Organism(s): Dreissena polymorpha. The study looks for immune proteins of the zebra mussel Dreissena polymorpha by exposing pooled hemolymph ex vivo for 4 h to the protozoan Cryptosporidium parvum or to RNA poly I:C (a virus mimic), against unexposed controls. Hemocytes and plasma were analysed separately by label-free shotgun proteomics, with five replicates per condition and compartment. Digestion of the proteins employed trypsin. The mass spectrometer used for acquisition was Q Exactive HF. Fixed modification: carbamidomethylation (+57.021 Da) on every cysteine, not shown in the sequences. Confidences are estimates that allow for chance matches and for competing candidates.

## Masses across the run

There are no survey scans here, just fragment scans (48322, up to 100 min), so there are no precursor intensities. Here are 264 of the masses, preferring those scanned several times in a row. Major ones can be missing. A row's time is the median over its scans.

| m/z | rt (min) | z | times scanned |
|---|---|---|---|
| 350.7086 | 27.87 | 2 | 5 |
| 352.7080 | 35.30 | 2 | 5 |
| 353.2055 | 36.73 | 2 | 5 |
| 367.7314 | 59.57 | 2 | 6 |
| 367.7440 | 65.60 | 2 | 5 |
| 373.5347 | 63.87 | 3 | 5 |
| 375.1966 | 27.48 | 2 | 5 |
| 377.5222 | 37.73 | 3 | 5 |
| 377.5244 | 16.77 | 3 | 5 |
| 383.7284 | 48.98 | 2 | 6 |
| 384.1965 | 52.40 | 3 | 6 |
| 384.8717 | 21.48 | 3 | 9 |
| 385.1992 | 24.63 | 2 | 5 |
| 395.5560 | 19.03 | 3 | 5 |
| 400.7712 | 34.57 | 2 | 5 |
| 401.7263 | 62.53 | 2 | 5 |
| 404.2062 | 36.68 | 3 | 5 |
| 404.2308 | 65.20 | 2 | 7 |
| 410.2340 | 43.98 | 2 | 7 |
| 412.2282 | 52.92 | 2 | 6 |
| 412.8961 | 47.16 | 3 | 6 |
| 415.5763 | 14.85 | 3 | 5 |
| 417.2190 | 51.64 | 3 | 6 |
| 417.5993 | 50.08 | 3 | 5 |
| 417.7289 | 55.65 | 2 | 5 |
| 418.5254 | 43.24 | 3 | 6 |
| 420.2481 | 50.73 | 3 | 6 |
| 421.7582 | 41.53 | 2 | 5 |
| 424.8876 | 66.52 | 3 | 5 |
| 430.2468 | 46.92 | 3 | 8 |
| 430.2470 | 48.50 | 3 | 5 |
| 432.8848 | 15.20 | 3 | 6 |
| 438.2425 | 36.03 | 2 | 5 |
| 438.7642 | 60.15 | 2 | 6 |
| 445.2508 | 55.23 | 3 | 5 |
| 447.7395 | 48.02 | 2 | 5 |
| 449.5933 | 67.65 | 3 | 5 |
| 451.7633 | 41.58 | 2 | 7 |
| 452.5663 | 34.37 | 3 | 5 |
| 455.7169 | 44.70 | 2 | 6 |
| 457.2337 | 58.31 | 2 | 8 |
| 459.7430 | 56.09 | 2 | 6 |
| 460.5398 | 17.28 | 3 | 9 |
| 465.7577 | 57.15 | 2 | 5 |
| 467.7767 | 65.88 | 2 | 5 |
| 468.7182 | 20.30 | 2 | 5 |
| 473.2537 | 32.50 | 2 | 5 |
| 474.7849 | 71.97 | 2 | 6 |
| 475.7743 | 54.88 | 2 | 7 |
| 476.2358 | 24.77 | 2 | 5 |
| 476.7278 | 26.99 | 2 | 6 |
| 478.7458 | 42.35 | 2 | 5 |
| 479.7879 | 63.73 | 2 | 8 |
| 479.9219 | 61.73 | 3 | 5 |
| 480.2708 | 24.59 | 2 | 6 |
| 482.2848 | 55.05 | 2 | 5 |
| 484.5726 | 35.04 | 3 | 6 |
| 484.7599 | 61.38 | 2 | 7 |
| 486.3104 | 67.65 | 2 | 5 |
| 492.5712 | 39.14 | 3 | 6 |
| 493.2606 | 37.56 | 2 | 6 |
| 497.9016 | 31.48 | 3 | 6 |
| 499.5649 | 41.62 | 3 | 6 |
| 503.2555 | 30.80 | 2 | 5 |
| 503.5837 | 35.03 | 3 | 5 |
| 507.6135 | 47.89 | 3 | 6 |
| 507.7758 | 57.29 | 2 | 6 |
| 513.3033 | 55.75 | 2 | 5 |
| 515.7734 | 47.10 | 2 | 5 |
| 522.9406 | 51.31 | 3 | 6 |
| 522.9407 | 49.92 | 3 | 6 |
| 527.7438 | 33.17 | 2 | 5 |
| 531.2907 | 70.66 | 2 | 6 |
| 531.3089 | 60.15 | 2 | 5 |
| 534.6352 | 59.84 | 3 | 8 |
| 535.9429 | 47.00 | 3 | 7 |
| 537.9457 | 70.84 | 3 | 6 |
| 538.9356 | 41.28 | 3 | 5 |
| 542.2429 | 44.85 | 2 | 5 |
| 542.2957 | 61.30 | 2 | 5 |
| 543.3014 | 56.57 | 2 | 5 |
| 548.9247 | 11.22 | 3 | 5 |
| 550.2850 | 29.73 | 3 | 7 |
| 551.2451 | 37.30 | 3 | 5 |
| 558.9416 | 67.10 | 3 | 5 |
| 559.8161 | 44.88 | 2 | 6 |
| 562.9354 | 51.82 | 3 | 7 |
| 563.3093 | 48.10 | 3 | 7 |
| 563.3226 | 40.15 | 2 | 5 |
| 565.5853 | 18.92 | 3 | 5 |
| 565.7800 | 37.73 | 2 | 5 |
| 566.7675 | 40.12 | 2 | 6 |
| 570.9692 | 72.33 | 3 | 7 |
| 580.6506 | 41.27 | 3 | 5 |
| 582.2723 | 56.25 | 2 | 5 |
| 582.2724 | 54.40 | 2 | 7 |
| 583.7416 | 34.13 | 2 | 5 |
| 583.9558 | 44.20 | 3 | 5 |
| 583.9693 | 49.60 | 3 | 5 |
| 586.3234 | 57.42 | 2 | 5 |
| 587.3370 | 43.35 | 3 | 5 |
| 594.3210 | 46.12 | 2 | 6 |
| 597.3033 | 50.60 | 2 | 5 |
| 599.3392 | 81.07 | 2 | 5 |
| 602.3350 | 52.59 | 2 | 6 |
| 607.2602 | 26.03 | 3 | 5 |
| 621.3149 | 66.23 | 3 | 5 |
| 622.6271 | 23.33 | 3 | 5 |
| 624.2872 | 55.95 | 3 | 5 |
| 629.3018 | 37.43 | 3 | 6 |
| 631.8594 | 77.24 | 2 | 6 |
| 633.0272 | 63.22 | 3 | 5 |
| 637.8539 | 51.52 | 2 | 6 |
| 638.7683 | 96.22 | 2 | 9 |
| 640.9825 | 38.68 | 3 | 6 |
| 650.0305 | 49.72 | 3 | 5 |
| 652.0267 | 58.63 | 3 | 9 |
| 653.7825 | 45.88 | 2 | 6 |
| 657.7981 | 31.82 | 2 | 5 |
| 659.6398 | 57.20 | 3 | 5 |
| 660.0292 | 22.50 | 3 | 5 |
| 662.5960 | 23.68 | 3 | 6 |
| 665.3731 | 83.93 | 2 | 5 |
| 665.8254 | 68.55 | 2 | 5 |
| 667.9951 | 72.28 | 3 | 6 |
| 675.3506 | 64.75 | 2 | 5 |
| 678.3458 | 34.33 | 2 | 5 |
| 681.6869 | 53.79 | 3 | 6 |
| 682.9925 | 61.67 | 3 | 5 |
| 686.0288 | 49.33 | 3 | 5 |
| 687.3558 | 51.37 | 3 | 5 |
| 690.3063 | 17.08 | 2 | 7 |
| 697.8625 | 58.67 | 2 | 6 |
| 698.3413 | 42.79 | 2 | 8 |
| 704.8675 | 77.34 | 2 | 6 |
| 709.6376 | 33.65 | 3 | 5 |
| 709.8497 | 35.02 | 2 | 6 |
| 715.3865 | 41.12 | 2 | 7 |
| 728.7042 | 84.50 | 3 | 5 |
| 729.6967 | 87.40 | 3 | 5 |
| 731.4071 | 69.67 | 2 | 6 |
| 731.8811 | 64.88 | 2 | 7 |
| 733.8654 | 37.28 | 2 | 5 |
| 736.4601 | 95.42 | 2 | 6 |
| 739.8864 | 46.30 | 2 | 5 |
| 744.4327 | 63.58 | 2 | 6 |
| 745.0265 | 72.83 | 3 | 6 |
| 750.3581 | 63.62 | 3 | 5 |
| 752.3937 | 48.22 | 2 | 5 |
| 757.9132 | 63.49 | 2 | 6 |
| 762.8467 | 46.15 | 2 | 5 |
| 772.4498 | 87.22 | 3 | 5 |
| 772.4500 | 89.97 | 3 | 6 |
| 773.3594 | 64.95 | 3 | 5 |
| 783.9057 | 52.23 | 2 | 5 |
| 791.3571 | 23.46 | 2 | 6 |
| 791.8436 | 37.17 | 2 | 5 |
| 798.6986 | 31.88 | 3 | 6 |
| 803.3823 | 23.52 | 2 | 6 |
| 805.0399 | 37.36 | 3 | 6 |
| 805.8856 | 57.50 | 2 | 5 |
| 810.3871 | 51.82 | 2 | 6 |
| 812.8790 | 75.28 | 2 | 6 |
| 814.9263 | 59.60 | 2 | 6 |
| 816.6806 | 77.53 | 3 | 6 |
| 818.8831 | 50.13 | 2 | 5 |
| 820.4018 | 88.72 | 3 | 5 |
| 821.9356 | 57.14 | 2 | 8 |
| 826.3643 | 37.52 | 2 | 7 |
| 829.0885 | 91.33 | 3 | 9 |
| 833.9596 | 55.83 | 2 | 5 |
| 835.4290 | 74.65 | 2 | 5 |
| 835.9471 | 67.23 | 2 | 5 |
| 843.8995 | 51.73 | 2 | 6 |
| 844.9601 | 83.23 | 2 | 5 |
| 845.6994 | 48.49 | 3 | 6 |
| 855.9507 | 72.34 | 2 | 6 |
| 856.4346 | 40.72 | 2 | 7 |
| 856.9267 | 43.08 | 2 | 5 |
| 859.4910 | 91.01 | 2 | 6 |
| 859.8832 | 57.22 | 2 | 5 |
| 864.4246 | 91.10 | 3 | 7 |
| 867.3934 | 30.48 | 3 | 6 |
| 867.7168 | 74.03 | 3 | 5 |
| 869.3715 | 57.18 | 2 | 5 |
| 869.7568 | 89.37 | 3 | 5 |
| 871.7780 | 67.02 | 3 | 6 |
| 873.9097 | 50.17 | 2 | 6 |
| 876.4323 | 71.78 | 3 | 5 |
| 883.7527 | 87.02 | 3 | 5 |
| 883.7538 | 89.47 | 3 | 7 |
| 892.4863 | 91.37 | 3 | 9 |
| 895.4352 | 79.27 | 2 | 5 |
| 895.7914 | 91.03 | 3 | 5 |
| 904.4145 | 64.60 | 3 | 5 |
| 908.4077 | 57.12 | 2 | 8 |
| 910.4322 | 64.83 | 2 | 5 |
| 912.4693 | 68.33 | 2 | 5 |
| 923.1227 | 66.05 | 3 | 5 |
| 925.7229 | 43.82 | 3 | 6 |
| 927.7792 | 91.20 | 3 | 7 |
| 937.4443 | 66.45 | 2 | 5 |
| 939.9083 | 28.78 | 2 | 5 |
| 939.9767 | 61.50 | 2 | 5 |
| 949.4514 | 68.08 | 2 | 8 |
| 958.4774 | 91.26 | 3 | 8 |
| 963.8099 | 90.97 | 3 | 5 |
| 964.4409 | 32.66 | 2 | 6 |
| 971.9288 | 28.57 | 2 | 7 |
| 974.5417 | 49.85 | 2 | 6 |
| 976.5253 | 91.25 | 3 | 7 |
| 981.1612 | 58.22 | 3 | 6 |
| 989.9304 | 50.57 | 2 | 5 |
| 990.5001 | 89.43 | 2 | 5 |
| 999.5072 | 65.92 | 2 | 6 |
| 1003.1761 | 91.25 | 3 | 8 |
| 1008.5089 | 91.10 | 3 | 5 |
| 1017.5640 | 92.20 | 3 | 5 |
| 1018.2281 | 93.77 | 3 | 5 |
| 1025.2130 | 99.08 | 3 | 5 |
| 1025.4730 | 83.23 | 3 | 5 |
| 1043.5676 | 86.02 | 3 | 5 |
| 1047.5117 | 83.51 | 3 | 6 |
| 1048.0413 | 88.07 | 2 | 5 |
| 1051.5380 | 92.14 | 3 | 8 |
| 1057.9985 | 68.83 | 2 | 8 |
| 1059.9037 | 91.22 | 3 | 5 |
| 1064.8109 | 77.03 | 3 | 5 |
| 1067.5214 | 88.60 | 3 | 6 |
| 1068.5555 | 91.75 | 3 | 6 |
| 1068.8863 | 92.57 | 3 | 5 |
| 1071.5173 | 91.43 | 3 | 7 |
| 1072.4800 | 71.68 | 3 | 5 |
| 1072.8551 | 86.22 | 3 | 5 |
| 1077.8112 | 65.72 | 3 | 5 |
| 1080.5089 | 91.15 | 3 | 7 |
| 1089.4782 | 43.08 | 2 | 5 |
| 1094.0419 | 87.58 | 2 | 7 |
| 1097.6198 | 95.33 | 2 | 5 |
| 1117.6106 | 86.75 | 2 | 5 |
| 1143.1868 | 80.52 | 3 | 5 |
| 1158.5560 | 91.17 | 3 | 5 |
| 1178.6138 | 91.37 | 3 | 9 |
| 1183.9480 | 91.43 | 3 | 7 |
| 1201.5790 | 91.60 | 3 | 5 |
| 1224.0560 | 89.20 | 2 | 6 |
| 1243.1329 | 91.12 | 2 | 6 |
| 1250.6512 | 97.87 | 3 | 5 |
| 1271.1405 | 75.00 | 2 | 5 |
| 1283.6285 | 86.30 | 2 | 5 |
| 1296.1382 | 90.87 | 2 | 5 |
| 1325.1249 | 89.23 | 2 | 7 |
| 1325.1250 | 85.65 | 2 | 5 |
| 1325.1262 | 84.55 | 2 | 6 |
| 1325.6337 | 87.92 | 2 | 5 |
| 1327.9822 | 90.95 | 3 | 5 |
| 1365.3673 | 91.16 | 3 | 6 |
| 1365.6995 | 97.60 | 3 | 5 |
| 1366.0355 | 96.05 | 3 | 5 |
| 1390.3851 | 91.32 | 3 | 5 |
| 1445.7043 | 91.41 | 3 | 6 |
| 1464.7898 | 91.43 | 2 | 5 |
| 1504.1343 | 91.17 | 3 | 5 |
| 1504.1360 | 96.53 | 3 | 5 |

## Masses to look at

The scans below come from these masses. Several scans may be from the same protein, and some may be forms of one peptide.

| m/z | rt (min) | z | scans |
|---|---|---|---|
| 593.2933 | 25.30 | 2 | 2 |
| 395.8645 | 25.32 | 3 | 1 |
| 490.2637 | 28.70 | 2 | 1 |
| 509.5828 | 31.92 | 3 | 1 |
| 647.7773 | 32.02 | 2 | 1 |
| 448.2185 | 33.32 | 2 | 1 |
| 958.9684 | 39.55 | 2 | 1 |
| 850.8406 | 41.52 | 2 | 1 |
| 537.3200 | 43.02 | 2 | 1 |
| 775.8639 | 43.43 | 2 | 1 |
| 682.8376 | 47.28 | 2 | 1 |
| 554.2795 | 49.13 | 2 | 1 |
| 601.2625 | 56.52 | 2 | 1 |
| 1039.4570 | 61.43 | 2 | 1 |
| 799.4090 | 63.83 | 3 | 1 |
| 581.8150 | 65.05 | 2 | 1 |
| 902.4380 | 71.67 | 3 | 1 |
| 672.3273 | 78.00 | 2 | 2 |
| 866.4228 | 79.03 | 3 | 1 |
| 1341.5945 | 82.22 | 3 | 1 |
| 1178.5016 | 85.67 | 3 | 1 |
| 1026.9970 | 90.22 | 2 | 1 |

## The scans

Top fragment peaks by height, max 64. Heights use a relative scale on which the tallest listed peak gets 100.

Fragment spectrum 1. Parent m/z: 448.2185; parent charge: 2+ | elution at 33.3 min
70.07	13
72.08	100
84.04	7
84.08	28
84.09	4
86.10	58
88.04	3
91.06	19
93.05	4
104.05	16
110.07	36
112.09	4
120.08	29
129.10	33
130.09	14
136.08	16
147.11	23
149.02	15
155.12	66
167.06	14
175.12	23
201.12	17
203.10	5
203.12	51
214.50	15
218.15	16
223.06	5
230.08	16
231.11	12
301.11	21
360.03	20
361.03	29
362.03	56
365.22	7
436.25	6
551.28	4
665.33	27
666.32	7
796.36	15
What each peak is: 72.08 -> Imm-V; 84.08 -> Imm-K-NH3; 88.04 -> Imm-D; 104.05 -> Imm-M; 120.08 -> Imm-F; 129.10 -> y1-H2O; 130.09 -> y1-NH3; 147.11 -> y1; 201.12 -> y2-NH3; 203.12 -> a2; 218.15 -> y2; 231.11 -> b2; 301.11 -> internal NDA; 365.22 -> y3; 436.25 -> y4; 551.28 -> y5; 665.33 -> y6; 796.36 -> y7
Assignment: VMNDAFAK (90%)

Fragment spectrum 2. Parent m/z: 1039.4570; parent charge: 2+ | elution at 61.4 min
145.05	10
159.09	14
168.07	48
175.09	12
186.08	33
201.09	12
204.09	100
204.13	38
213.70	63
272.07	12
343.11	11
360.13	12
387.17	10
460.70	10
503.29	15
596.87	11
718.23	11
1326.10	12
What each peak is: 159.09 -> Imm-W; 204.13 -> y2; 272.07 -> b2-NH3; 343.11 -> b3-NH3; 360.13 -> b3; 387.17 -> internal AEW; 503.29 -> y4; 718.23 -> b6-NH3
Assignment: QCASQCVQTYM(ox)AEWIGK via the M+2 peak (60%) / other (40%)

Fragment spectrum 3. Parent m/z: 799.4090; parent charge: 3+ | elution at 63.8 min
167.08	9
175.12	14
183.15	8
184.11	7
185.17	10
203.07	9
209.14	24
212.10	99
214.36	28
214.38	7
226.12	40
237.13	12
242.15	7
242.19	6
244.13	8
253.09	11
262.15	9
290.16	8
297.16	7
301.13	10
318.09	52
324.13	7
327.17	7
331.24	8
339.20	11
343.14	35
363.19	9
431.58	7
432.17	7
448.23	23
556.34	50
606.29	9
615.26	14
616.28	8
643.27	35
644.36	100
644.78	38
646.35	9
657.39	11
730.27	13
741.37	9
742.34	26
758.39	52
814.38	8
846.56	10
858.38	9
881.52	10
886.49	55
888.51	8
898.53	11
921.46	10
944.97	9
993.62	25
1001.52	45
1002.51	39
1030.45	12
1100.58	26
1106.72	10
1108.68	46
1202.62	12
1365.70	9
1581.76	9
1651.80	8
What each peak is: 203.07 -> b2; 242.19 -> y2-H2O; 297.16 -> internal PQA; 318.09 -> b3; 324.13 -> internal AHD; 327.17 -> internal TPQ; 331.24 -> y3; 339.20 -> internal PIQ; 556.34 -> y5; 644.78 -> b12^2+; 657.39 -> y6; 881.52 -> y8-NH3; 898.53 -> y8; 1108.68 -> y10
Assignment: SDDLKDGSFAHDPIQLTPQALK (90%)

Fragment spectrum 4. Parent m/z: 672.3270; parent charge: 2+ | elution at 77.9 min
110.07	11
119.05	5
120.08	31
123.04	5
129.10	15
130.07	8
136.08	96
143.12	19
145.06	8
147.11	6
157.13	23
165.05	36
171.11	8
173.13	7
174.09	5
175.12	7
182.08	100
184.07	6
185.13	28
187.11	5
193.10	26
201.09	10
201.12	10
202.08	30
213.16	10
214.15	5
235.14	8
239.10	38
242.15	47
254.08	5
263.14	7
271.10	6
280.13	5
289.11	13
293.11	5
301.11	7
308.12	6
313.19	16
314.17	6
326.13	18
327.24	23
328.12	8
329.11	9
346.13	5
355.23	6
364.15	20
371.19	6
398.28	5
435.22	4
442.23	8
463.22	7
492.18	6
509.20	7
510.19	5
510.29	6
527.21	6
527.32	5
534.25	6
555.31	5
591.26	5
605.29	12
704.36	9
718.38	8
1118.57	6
What each peak is: 136.08 -> Imm-Y; 143.12 -> internal GI-CO; 145.06 -> internal SG; 157.13 -> a2; 171.11 -> internal GI; 174.09 -> internal SN-CO; 182.08 -> y1; 184.07 -> internal SN-H2O; 185.13 -> b2; 187.11 -> internal VS; 201.09 -> internal AE; 202.08 -> internal SN; 214.15 -> a3; 235.14 -> internal YV-CO; 239.10 -> y2; 242.15 -> b3; 263.14 -> internal YV; 271.10 -> internal SNS-H2O; 289.11 -> internal SNS; 293.11 -> internal EY; 308.12 -> y3-H2O; 313.19 -> internal AGIA; 314.17 -> internal IAE; 326.13 -> y3; 327.24 -> a4; 346.13 -> internal SNSG; 355.23 -> b4; 364.15 -> internal AEY; 371.19 -> internal GIAE; 463.22 -> internal AEYV; 509.20 -> y5-H2O; 510.19 -> y5-NH3; 527.21 -> y5; 527.32 -> a6; 555.31 -> b6; 718.38 -> b7
Assignment: LAGIAEYVSNSGY (99%)

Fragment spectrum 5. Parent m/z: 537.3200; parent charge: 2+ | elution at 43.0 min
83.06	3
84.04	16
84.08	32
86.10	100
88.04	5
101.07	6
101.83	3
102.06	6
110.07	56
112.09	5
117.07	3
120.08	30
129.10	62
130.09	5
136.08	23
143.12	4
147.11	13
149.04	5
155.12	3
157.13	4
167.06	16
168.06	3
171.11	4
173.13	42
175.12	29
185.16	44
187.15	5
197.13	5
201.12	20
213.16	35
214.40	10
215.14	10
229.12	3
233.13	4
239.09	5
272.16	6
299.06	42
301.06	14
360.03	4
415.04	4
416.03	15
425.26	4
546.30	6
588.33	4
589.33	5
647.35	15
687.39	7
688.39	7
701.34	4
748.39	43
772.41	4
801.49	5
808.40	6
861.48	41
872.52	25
What each peak is: 86.10 -> Imm-L/I; 112.09 -> Imm-R-NH3; 175.12 -> y1; 185.16 -> a2; 213.16 -> b2; 546.30 -> y5; 647.35 -> y6; 748.39 -> y7; 861.48 -> y8
Assignment: VLITTNVSAR (85%) / other (15%)
Likely co-fragmented peptide: TVAIVYHIR/2 at m/z 536.32, with 201.12 -> b2; 272.16 -> b3; 425.26 -> y3; 588.33 -> y4; 687.39 -> y5

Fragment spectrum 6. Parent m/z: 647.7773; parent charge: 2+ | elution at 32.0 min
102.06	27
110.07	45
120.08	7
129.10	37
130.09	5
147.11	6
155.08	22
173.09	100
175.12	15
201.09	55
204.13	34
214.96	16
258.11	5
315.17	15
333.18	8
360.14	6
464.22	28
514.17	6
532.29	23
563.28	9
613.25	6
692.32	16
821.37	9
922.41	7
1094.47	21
What each peak is: 102.06 -> Imm-E; 129.10 -> y1-H2O; 130.09 -> y1-NH3; 147.11 -> y1; 173.09 -> a2; 201.09 -> b2; 204.13 -> y2; 258.11 -> b3; 315.17 -> y3-H2O; 333.18 -> y3; 360.14 -> internal TEE; 464.22 -> y4; 563.28 -> y5; 692.32 -> y6; 821.37 -> y7; 922.41 -> y8; 1094.47 -> y10
Assignment: AEGDTEEVMEGK (99%)

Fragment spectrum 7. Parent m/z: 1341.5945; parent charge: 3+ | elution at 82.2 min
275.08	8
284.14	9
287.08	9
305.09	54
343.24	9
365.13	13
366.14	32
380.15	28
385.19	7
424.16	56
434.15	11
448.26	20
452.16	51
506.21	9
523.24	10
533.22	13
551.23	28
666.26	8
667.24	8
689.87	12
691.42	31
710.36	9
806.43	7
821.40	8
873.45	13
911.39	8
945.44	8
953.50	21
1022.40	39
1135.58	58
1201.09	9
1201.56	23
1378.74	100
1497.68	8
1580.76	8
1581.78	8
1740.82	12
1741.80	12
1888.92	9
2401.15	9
What each peak is: 275.08 -> internal CGG; 284.14 -> internal PW; 287.08 -> b3-H2O; 305.09 -> b3; 343.24 -> y3; 365.13 -> internal CGF; 385.19 -> internal PWT; 424.16 -> a4; 434.15 -> b4-H2O; 448.26 -> internal GKYV; 452.16 -> b4; 523.24 -> a5; 533.22 -> b5-H2O; 551.23 -> b5; 689.87 -> y12^2+; 691.42 -> y6; 806.43 -> y7; 953.50 -> y8; 1378.74 -> y12; 1740.82 -> y15
Assignment: SCGFVCGGIYDYAGNPWTQFCSDPSLQFDGKYVPK via the M+2 peak (75%) / SCGFVCGGIYDYAGN(deam)PWTQFCSDPSLQFDGKYVPK via the M+1 peak (10%) / SCGFVCGGIYDYAGNPWTQ(deam)FCSDPSLQFDGKYVPK via the M+1 peak (5%)

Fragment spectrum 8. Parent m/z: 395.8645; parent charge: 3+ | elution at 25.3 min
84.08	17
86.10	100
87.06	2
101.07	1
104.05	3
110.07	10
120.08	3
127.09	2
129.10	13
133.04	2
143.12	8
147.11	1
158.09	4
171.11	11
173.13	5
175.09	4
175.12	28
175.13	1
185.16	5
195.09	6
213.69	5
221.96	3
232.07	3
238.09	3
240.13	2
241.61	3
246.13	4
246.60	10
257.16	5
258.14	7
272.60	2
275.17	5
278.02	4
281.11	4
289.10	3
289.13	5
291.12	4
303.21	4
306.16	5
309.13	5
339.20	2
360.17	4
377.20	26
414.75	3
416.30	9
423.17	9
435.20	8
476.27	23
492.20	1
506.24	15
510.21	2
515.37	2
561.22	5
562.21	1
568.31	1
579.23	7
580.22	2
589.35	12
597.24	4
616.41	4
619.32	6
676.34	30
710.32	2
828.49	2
What each peak is: 86.10 -> Imm-L/I; 87.06 -> Imm-N; 104.05 -> Imm-M; 110.07 -> Imm-H; 143.12 -> internal VA-CO; 158.09 -> y1-NH3; 171.11 -> internal VA; 175.12 -> y1; 195.09 -> b2; 246.60 -> b5-H2O^2+; 289.13 -> y2-NH3; 291.12 -> b3-H2O; 306.16 -> y2; 309.13 -> b3; 360.17 -> y3-NH3; 377.20 -> y3; 423.17 -> b4; 476.27 -> y4; 492.20 -> b5-H2O; 506.24 -> b10^2+; 510.21 -> b5; 579.23 -> b6-H2O; 589.35 -> y5; 597.24 -> b6; 710.32 -> b7
Assignment: HGNNSSLVAMR (99%)

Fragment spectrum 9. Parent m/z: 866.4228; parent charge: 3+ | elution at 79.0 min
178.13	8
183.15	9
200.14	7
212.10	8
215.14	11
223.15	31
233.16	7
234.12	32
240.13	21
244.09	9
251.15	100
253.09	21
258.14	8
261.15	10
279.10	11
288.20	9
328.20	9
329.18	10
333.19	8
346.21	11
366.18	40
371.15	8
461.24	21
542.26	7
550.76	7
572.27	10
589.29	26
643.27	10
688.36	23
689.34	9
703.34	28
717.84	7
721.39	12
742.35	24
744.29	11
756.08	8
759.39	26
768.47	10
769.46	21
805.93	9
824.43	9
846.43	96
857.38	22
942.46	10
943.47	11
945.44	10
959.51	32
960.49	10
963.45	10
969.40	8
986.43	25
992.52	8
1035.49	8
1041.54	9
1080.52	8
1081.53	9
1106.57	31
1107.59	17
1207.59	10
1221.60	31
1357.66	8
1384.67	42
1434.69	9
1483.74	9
What each peak is: 200.14 -> y2-H2O; 223.15 -> a2; 240.13 -> internal EK-H2O; 244.09 -> internal QD; 251.15 -> b2; 253.09 -> internal HD; 258.14 -> internal EK; 279.10 -> internal DY; 328.20 -> y3-H2O; 329.18 -> y3-NH3; 346.21 -> y3; 366.18 -> b3; 461.24 -> y4; 572.27 -> y5-NH3; 589.29 -> y5; 643.27 -> b5; 688.36 -> y6; 742.35 -> b6; 759.39 -> y7; 846.43 -> y8; 857.38 -> b7; 959.51 -> y9; 969.40 -> b8-NH3; 986.43 -> b8; 1106.57 -> y10; 1221.60 -> y11; 1384.67 -> y12; 1483.74 -> y13
Assignment: LHDYNVDEKVYDFLSAVQDQAK (99%)

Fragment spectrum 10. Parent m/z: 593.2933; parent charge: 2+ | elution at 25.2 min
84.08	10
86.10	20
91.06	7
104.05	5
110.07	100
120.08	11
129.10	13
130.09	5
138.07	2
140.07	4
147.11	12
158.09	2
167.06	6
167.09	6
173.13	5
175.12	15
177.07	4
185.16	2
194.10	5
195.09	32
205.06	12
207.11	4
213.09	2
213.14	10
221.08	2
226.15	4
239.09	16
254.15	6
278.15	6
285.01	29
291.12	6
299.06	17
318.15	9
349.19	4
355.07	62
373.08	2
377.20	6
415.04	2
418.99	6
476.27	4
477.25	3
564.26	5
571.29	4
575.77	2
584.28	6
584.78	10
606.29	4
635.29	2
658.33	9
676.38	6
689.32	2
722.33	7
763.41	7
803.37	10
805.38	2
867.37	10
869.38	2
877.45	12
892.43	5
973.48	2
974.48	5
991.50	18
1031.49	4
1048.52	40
The same neutral mass as scan 8, at another charge and at about the same time. Recurring here: scan 8's b2, y1, y3 and y4.
What each peak is: 86.10 -> Imm-L/I; 104.05 -> Imm-M; 110.07 -> Imm-H; 158.09 -> y1-NH3; 167.09 -> a2; 175.12 -> y1; 195.09 -> b2; 291.12 -> b3-H2O; 377.20 -> y3; 476.27 -> y4; 584.28 -> p-H2O^2+; 584.78 -> p-NH3^2+; 676.38 -> y6; 763.41 -> y7; 877.45 -> y8; 973.48 -> y9-H2O; 974.48 -> y9-NH3; 991.50 -> y9; 1031.49 -> y10-NH3; 1048.52 -> y10
Assignment: HGNNSSLVAMR (99%)

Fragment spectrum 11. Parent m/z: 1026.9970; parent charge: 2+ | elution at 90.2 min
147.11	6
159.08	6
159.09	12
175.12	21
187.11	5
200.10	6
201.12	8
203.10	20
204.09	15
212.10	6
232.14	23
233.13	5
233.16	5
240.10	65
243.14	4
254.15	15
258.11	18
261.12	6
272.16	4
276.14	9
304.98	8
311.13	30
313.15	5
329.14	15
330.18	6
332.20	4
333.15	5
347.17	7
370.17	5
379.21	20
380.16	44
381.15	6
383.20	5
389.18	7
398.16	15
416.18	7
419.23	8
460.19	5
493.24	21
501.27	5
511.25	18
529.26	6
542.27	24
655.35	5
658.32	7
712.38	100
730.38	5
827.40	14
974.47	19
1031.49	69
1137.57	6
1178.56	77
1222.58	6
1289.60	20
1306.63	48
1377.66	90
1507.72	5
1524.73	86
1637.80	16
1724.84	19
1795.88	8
What each peak is: 159.08 -> internal AS; 175.12 -> y1; 200.10 -> internal QA; 201.12 -> internal SL; 232.14 -> y2; 240.10 -> b2-H2O; 254.15 -> internal ASL-H2O; 258.11 -> b2; 272.16 -> internal ASL; 276.14 -> internal QF; 311.13 -> b3-H2O; 329.14 -> b3; 332.20 -> internal LFA; 333.15 -> internal QFG; 347.17 -> internal FAQ; 379.21 -> y3; 398.16 -> b4-H2O; 416.18 -> b4; 419.23 -> internal ASLF; 501.27 -> a5; 511.25 -> b5-H2O; 529.26 -> b5; 542.27 -> y4; 658.32 -> b6-H2O; 712.38 -> y6; 827.40 -> y7; 974.47 -> y8; 1031.49 -> y9; 1178.56 -> y10; 1289.60 -> y11-NH3; 1306.63 -> y11; 1377.66 -> y12; 1524.73 -> y13; 1637.80 -> y14; 1724.84 -> y15; 1795.88 -> y16
Assignment: EQASLFAQFGFDGLYFGR (99%)

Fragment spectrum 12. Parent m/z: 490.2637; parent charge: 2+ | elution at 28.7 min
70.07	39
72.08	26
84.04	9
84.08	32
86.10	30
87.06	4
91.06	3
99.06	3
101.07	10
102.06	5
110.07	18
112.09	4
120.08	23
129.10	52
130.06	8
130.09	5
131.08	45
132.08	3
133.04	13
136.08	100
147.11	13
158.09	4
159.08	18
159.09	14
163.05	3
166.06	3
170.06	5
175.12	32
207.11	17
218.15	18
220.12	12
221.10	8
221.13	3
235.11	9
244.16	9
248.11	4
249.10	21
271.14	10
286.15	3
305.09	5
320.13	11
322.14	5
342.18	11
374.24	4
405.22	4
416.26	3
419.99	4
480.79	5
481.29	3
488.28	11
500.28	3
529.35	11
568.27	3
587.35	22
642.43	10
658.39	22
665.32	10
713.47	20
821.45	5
What each peak is: 72.08 -> Imm-V; 84.08 -> Imm-K-NH3; 87.06 -> Imm-N; 129.10 -> y1-H2O; 130.09 -> y1-NH3; 131.08 -> a2; 136.08 -> Imm-Y; 147.11 -> y1; 159.08 -> b2; 218.15 -> y2; 271.14 -> internal VNG; 322.14 -> b3; 342.18 -> internal AVNG; 374.24 -> y4; 488.28 -> y5; 587.35 -> y6; 658.39 -> y7; 821.45 -> y8
Assignment: SAYAVNGVAK (99%)

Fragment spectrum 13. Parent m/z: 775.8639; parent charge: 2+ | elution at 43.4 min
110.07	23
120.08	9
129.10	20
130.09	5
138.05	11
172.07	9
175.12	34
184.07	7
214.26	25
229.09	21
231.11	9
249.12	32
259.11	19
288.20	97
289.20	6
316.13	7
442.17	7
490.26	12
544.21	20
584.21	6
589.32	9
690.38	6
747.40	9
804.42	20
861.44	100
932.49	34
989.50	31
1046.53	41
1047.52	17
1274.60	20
What each peak is: 120.08 -> Imm-F; 172.07 -> internal GN; 175.12 -> y1; 229.09 -> internal GGN; 249.12 -> a2; 259.11 -> b2-H2O; 288.20 -> y2; 316.13 -> b3-H2O; 490.26 -> y4; 544.21 -> b6-H2O; 589.32 -> y5; 690.38 -> y6; 747.40 -> y7; 804.42 -> y8; 861.44 -> y9; 932.49 -> y10; 989.50 -> y11; 1046.53 -> y12; 1274.60 -> y15
Assignment: EFGGNGGAGGGTVSDLR (99%)

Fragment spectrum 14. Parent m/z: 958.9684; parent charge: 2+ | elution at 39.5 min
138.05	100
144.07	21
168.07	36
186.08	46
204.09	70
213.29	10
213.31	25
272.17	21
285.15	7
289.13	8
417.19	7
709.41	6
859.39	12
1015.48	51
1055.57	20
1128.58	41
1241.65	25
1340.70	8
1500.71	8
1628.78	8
What each peak is: 272.17 -> y2; 289.13 -> b2; 417.19 -> b3; 859.39 -> y8; 1015.48 -> y10; 1128.58 -> y11; 1241.65 -> y12; 1340.70 -> y13; 1628.78 -> y15
Assignment: CKQCVIIGVGGEQSEPR (99%)

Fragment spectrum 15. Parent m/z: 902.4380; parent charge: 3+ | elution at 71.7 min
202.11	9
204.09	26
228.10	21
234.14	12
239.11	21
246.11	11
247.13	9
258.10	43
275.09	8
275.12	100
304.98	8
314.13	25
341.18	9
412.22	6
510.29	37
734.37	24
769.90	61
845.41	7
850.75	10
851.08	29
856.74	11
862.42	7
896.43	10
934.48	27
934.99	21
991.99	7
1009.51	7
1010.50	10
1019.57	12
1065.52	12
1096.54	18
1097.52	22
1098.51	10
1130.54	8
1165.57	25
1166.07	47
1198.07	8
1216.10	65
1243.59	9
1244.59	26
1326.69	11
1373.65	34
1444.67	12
What each peak is: 239.11 -> internal HT; 247.13 -> a2; 275.12 -> b2; 510.29 -> y8^2+; 769.90 -> y13^2+; 896.43 -> p-H2O^3+; 934.48 -> y16^2+; 991.99 -> y17^2+; 1019.57 -> y8; 1065.52 -> y18^2+; 1165.57 -> y20^2+; 1166.07 -> y20^2+ isotope; 1216.10 -> y21^2+
Assignment: HHTAEFDITDAAVYDEREFLVAR (90%)

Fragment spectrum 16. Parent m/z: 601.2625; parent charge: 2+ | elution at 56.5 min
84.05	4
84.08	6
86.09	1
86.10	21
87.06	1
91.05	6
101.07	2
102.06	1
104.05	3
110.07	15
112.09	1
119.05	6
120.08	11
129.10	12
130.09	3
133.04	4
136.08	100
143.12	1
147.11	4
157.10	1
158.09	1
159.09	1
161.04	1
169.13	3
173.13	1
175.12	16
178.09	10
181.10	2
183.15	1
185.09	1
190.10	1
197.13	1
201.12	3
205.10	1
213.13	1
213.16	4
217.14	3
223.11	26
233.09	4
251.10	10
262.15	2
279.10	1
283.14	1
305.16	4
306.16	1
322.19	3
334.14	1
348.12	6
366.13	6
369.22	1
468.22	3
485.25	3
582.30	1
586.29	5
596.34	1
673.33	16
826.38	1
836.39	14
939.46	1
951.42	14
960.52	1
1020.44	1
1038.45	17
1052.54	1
What each peak is: 112.09 -> Imm-R-NH3; 120.08 -> Imm-F; 136.08 -> Imm-Y; 158.09 -> y1-NH3; 175.12 -> y1; 223.11 -> a2; 233.09 -> b2-H2O; 251.10 -> b2; 279.10 -> internal DY; 305.16 -> y2-NH3; 322.19 -> y2; 348.12 -> b3-H2O; 366.13 -> b3; 468.22 -> y3-NH3; 485.25 -> y3; 673.33 -> y5; 836.39 -> y6; 951.42 -> y7; 1020.44 -> y8-H2O; 1038.45 -> y8
Assignment: YSDYSTYFR (99%)

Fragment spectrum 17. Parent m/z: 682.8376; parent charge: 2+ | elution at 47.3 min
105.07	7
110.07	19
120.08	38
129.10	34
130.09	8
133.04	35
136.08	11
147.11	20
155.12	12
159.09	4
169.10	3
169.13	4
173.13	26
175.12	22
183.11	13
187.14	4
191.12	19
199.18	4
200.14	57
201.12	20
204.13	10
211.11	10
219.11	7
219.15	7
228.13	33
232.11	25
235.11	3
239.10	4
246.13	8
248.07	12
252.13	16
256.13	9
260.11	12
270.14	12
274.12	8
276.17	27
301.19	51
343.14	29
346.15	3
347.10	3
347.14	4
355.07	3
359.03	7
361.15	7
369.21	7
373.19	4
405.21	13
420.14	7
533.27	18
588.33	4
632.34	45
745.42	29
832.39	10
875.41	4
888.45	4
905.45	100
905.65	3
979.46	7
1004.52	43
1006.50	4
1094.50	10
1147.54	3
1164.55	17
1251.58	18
What each peak is: 133.04 -> Imm-C(cam); 173.13 -> a2; 175.12 -> y1; 183.11 -> b2-H2O; 200.14 -> internal VQ-CO; 201.12 -> b2; 228.13 -> internal VQ; 232.11 -> internal CV-CO; 246.13 -> internal CI-CO; 248.07 -> internal SC; 260.11 -> internal CV; 274.12 -> internal CI; 276.17 -> y2; 343.14 -> b3-H2O; 347.14 -> internal SCV; 361.15 -> b3; 373.19 -> internal VCI; 405.21 -> y3; 420.14 -> internal CVC; 533.27 -> y4; 632.34 -> y5; 745.42 -> y6; 832.39 -> b7; 905.45 -> y7; 1004.52 -> y8; 1164.55 -> y9; 1251.58 -> y10
Assignment: ISCVCIVQETR (99%)

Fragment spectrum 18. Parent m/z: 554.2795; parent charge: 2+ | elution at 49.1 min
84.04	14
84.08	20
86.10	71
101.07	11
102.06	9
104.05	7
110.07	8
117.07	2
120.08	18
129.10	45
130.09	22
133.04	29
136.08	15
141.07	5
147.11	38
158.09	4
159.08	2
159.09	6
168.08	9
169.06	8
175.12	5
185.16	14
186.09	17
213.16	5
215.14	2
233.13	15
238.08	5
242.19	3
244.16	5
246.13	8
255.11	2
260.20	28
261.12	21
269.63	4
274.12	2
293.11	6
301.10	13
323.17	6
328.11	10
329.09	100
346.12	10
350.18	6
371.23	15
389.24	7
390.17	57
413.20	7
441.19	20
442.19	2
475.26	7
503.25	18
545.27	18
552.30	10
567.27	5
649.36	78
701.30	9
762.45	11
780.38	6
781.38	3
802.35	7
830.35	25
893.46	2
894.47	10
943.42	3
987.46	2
What each peak is: 84.04 -> Imm-E-H2O; 84.08 -> Imm-K-NH3; 86.10 -> Imm-L/I; 101.07 -> a1; 102.06 -> Imm-E; 129.10 -> y1-H2O; 130.09 -> y1-NH3; 133.04 -> Imm-C(cam); 136.08 -> Imm-Y; 147.11 -> y1; 158.09 -> a2; 168.08 -> b2-H2O; 169.06 -> b2-NH3; 186.09 -> b2; 233.13 -> internal PY-CO; 242.19 -> y2-H2O; 246.13 -> internal CL-CO; 260.20 -> y2; 261.12 -> internal PY; 274.12 -> internal CL; 293.11 -> internal YE; 328.11 -> b3-H2O; 329.09 -> b3-NH3; 346.12 -> b3; 371.23 -> y3-H2O; 389.24 -> y3; 390.17 -> internal PYE; 441.19 -> b4-H2O; 503.25 -> internal LPYE; 545.27 -> p-H2O^2+; 552.30 -> y4; 649.36 -> y5; 701.30 -> b6-H2O; 762.45 -> y6; 830.35 -> b7-H2O
Assignment: QGCLPYEIK (99%)

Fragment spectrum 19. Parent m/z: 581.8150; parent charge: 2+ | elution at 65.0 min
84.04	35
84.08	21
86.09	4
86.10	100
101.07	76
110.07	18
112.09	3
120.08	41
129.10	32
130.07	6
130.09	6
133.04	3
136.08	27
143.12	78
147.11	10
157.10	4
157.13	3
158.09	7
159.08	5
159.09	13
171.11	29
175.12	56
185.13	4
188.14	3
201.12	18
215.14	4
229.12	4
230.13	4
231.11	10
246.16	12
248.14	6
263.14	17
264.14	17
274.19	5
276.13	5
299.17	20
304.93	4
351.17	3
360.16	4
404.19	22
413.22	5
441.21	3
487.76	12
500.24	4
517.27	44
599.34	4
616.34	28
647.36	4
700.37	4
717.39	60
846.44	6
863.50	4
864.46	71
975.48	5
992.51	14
What each peak is: 84.04 -> Imm-Q-NH3; 86.10 -> Imm-L/I; 101.07 -> Imm-Q; 112.09 -> Imm-R-NH3; 120.08 -> Imm-F; 143.12 -> a2; 158.09 -> y1-NH3; 171.11 -> b2; 175.12 -> y1; 201.12 -> internal TV; 299.17 -> b3; 404.19 -> y3; 487.76 -> y8-H2O^2+; 500.24 -> y4-NH3; 517.27 -> y4; 616.34 -> y5; 700.37 -> y6-NH3; 717.39 -> y6; 846.44 -> y7-H2O; 864.46 -> y7; 975.48 -> y8-NH3; 992.51 -> y8
Assignment: GLQFTVLNDR (99%)

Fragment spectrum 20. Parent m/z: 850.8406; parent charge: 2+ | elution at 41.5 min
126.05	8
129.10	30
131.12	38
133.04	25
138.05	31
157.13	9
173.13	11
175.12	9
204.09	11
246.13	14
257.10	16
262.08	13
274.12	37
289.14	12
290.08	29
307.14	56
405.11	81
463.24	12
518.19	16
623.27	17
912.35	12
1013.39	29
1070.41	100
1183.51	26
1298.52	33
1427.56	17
What each peak is: 129.10 -> y1-H2O; 133.04 -> Imm-C(cam); 246.13 -> a2; 262.08 -> internal TC; 274.12 -> b2; 289.14 -> y2-H2O; 290.08 -> internal CE; 307.14 -> y2; 405.11 -> internal CED; 463.24 -> y4; 518.19 -> b4; 623.27 -> y5; 912.35 -> y7; 1013.39 -> y8; 1070.41 -> y9; 1298.52 -> y11; 1427.56 -> y12
Assignment: ICEDLGTCECGVCK (99%)

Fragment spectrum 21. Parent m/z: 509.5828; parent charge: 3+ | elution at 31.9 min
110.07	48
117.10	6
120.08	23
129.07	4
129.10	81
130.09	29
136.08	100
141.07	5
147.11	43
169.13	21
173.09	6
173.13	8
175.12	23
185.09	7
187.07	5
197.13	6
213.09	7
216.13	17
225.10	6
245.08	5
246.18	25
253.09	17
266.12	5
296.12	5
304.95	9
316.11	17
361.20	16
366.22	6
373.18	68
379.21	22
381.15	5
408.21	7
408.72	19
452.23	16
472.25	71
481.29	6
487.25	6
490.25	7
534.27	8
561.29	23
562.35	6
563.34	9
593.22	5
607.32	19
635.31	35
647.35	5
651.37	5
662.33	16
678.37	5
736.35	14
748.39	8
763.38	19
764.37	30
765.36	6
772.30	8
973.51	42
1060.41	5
What each peak is: 129.10 -> y1-H2O; 130.09 -> y1-NH3; 136.08 -> Imm-Y; 147.11 -> y1; 173.09 -> internal TA; 245.08 -> internal ED; 246.18 -> y2; 316.11 -> internal AED; 361.20 -> y3; 373.18 -> b3; 472.25 -> b4; 490.25 -> y4; 561.29 -> y5; 607.32 -> a5; 635.31 -> b5; 662.33 -> y6; 763.38 -> y7
Assignment: RTDVYETTAEDVK (99%)

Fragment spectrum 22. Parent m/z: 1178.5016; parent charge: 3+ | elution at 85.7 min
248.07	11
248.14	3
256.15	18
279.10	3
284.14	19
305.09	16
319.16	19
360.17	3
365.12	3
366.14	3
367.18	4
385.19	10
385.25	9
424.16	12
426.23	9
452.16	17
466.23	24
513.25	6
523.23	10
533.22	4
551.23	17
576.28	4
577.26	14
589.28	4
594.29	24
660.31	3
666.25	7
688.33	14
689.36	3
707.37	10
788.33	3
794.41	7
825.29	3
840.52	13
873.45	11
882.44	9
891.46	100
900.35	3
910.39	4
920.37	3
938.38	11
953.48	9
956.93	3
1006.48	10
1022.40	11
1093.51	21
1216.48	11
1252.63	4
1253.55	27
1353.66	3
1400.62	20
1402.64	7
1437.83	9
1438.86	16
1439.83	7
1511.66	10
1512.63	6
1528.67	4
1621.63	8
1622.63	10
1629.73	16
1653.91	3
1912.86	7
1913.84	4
What each peak is: 248.07 -> b2; 256.15 -> internal PW-CO; 279.10 -> internal YD; 284.14 -> internal PW; 305.09 -> b3; 319.16 -> y3; 367.18 -> internal PWT-H2O; 385.19 -> internal PWT; 424.16 -> a4; 426.23 -> internal PSLQ; 452.16 -> b4; 466.23 -> y4; 523.23 -> a5; 533.22 -> b5-H2O; 551.23 -> b5; 576.28 -> y5-H2O; 577.26 -> y5-NH3; 594.29 -> y5; 688.33 -> internal PSLQFD; 689.36 -> y6-H2O; 707.37 -> y6; 794.41 -> y7; 873.45 -> y8-H2O; 891.46 -> y8; 910.39 -> a9; 920.37 -> b9-H2O; 938.38 -> b9; 956.93 -> y16^2+; 1006.48 -> y9; 1093.51 -> y10; 1216.48 -> b11; 1253.55 -> y11; 1400.62 -> y12; 1511.66 -> y13-NH3; 1528.67 -> y13; 1621.63 -> b15; 1622.63 -> b15 isotope; 1629.73 -> y14; 1912.86 -> y16
Assignment: SCGFVCGGIYDYAGNPWTQFCSDPSLQFDGK (99%)

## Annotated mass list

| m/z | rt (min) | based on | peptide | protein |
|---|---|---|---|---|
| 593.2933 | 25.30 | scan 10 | HGNNSSLVAMR | Profilin (A0A9D4G4V5) |
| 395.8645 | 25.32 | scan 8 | HGNNSSLVAMR | Profilin (A0A9D4G4V5) |
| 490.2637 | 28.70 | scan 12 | SAYAVNGVAK | Cathepsin B-like cysteine proteinase (A0A9D4SAV5) |
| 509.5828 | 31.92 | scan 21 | RTDVYETTAEDVK | Transglutaminase-like domain-containing protein (A0A9D4DXB5) |
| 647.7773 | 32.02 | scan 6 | AEGDTEEVMEGK | Integrin beta (A0A9D4HFH2) |
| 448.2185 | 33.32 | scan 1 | VMNDAFAK | alpha-mannosidase (A0A9D4M9P2) |
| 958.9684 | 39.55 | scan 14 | CKQCVIIGVGGEQSEPR | Profilin (A0A9D4G4V5) |
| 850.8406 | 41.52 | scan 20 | ICEDLGTCECGVCK | Integrin beta (A0A9D4HFH2) |
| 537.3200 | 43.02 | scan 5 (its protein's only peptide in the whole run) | VLITTNVSAR | RNA helicase (A0A9D4H1T6) (rests on one peptide) |
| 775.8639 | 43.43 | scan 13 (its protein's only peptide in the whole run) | EFGGNGGAGGGTVSDLR | Uncharacterized protein (A0A9D4MPB2) (rests on one peptide) |
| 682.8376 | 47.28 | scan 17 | ISCVCIVQETR | Transglutaminase-like domain-containing protein (A0A9D4DXB5) |
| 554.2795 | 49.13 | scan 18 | QGCLPYEIK | Cathepsin B-like cysteine proteinase (A0A9D4SAV5) |
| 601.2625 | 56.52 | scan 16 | YSDYSTYFR | alpha-mannosidase (A0A9D4M9P2) |
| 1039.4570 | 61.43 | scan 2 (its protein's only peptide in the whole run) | QCASQCVQTYM(ox)AEWIGK via the M+2 peak (uncertain) | lysozyme (A0A9D4KBR2), if the peptide is right (rests on one peptide) |
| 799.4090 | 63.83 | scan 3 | SDDLKDGSFAHDPIQLTPQALK | Integrin beta (A0A9D4HFH2) |
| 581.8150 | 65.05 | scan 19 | GLQFTVLNDR | alpha-mannosidase (A0A9D4M9P2) |
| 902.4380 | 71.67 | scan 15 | HHTAEFDITDAAVYDEREFLVAR | Transglutaminase-like domain-containing protein (A0A9D4DXB5) |
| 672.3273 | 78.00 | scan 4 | LAGIAEYVSNSGY | Profilin (A0A9D4G4V5) |
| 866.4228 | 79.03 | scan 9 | LHDYNVDEKVYDFLSAVQDQAK | alpha-mannosidase (A0A9D4M9P2) |
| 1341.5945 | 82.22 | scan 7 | SCGFVCGGIYDYAGNPWTQFCSDPSLQFDGKYVPK via the M+2 peak (uncertain) | Profilin (A0A9D4G4V5) |
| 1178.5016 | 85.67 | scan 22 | SCGFVCGGIYDYAGNPWTQFCSDPSLQFDGK | Profilin (A0A9D4G4V5) |
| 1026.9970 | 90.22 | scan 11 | EQASLFAQFGFDGLYFGR | alpha-mannosidase (A0A9D4M9P2) |

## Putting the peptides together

- Scans 1, 9, 11, 16 and 19: 5 peptides of alpha-mannosidase (DPMN_035724, A0A9D4M9P2). These scans cover residues 496-513, 577-598, 767-774, 1091-1100 and 1184-1192 of its 1342 residues.
- Scans 3, 6 and 20: 3 peptides of Integrin beta (DPMN_058426, A0A9D4HFH2). These scans cover residues 84-105, 510-521 and 531-544 of its 795 residues.
- Scans 4, 7, 8, 10, 14 and 22: 5 peptides of Profilin (DPMN_138957, A0A9D4G4V5). These scans cover residues 13-47, 85-112 and 118-130 of its 130 residues.
- Scans 12 and 18: 2 peptides of Cathepsin B-like cysteine proteinase (DPMN_021154, A0A9D4SAV5). These scans cover residues 181-189 and 232-241 of its 336 residues.
- Scans 15, 17 and 21: 3 peptides of Transglutaminase-like domain-containing protein (DPMN_169876, A0A9D4DXB5). These scans cover residues 90-112, 550-562 and 651-661 of its 771 residues.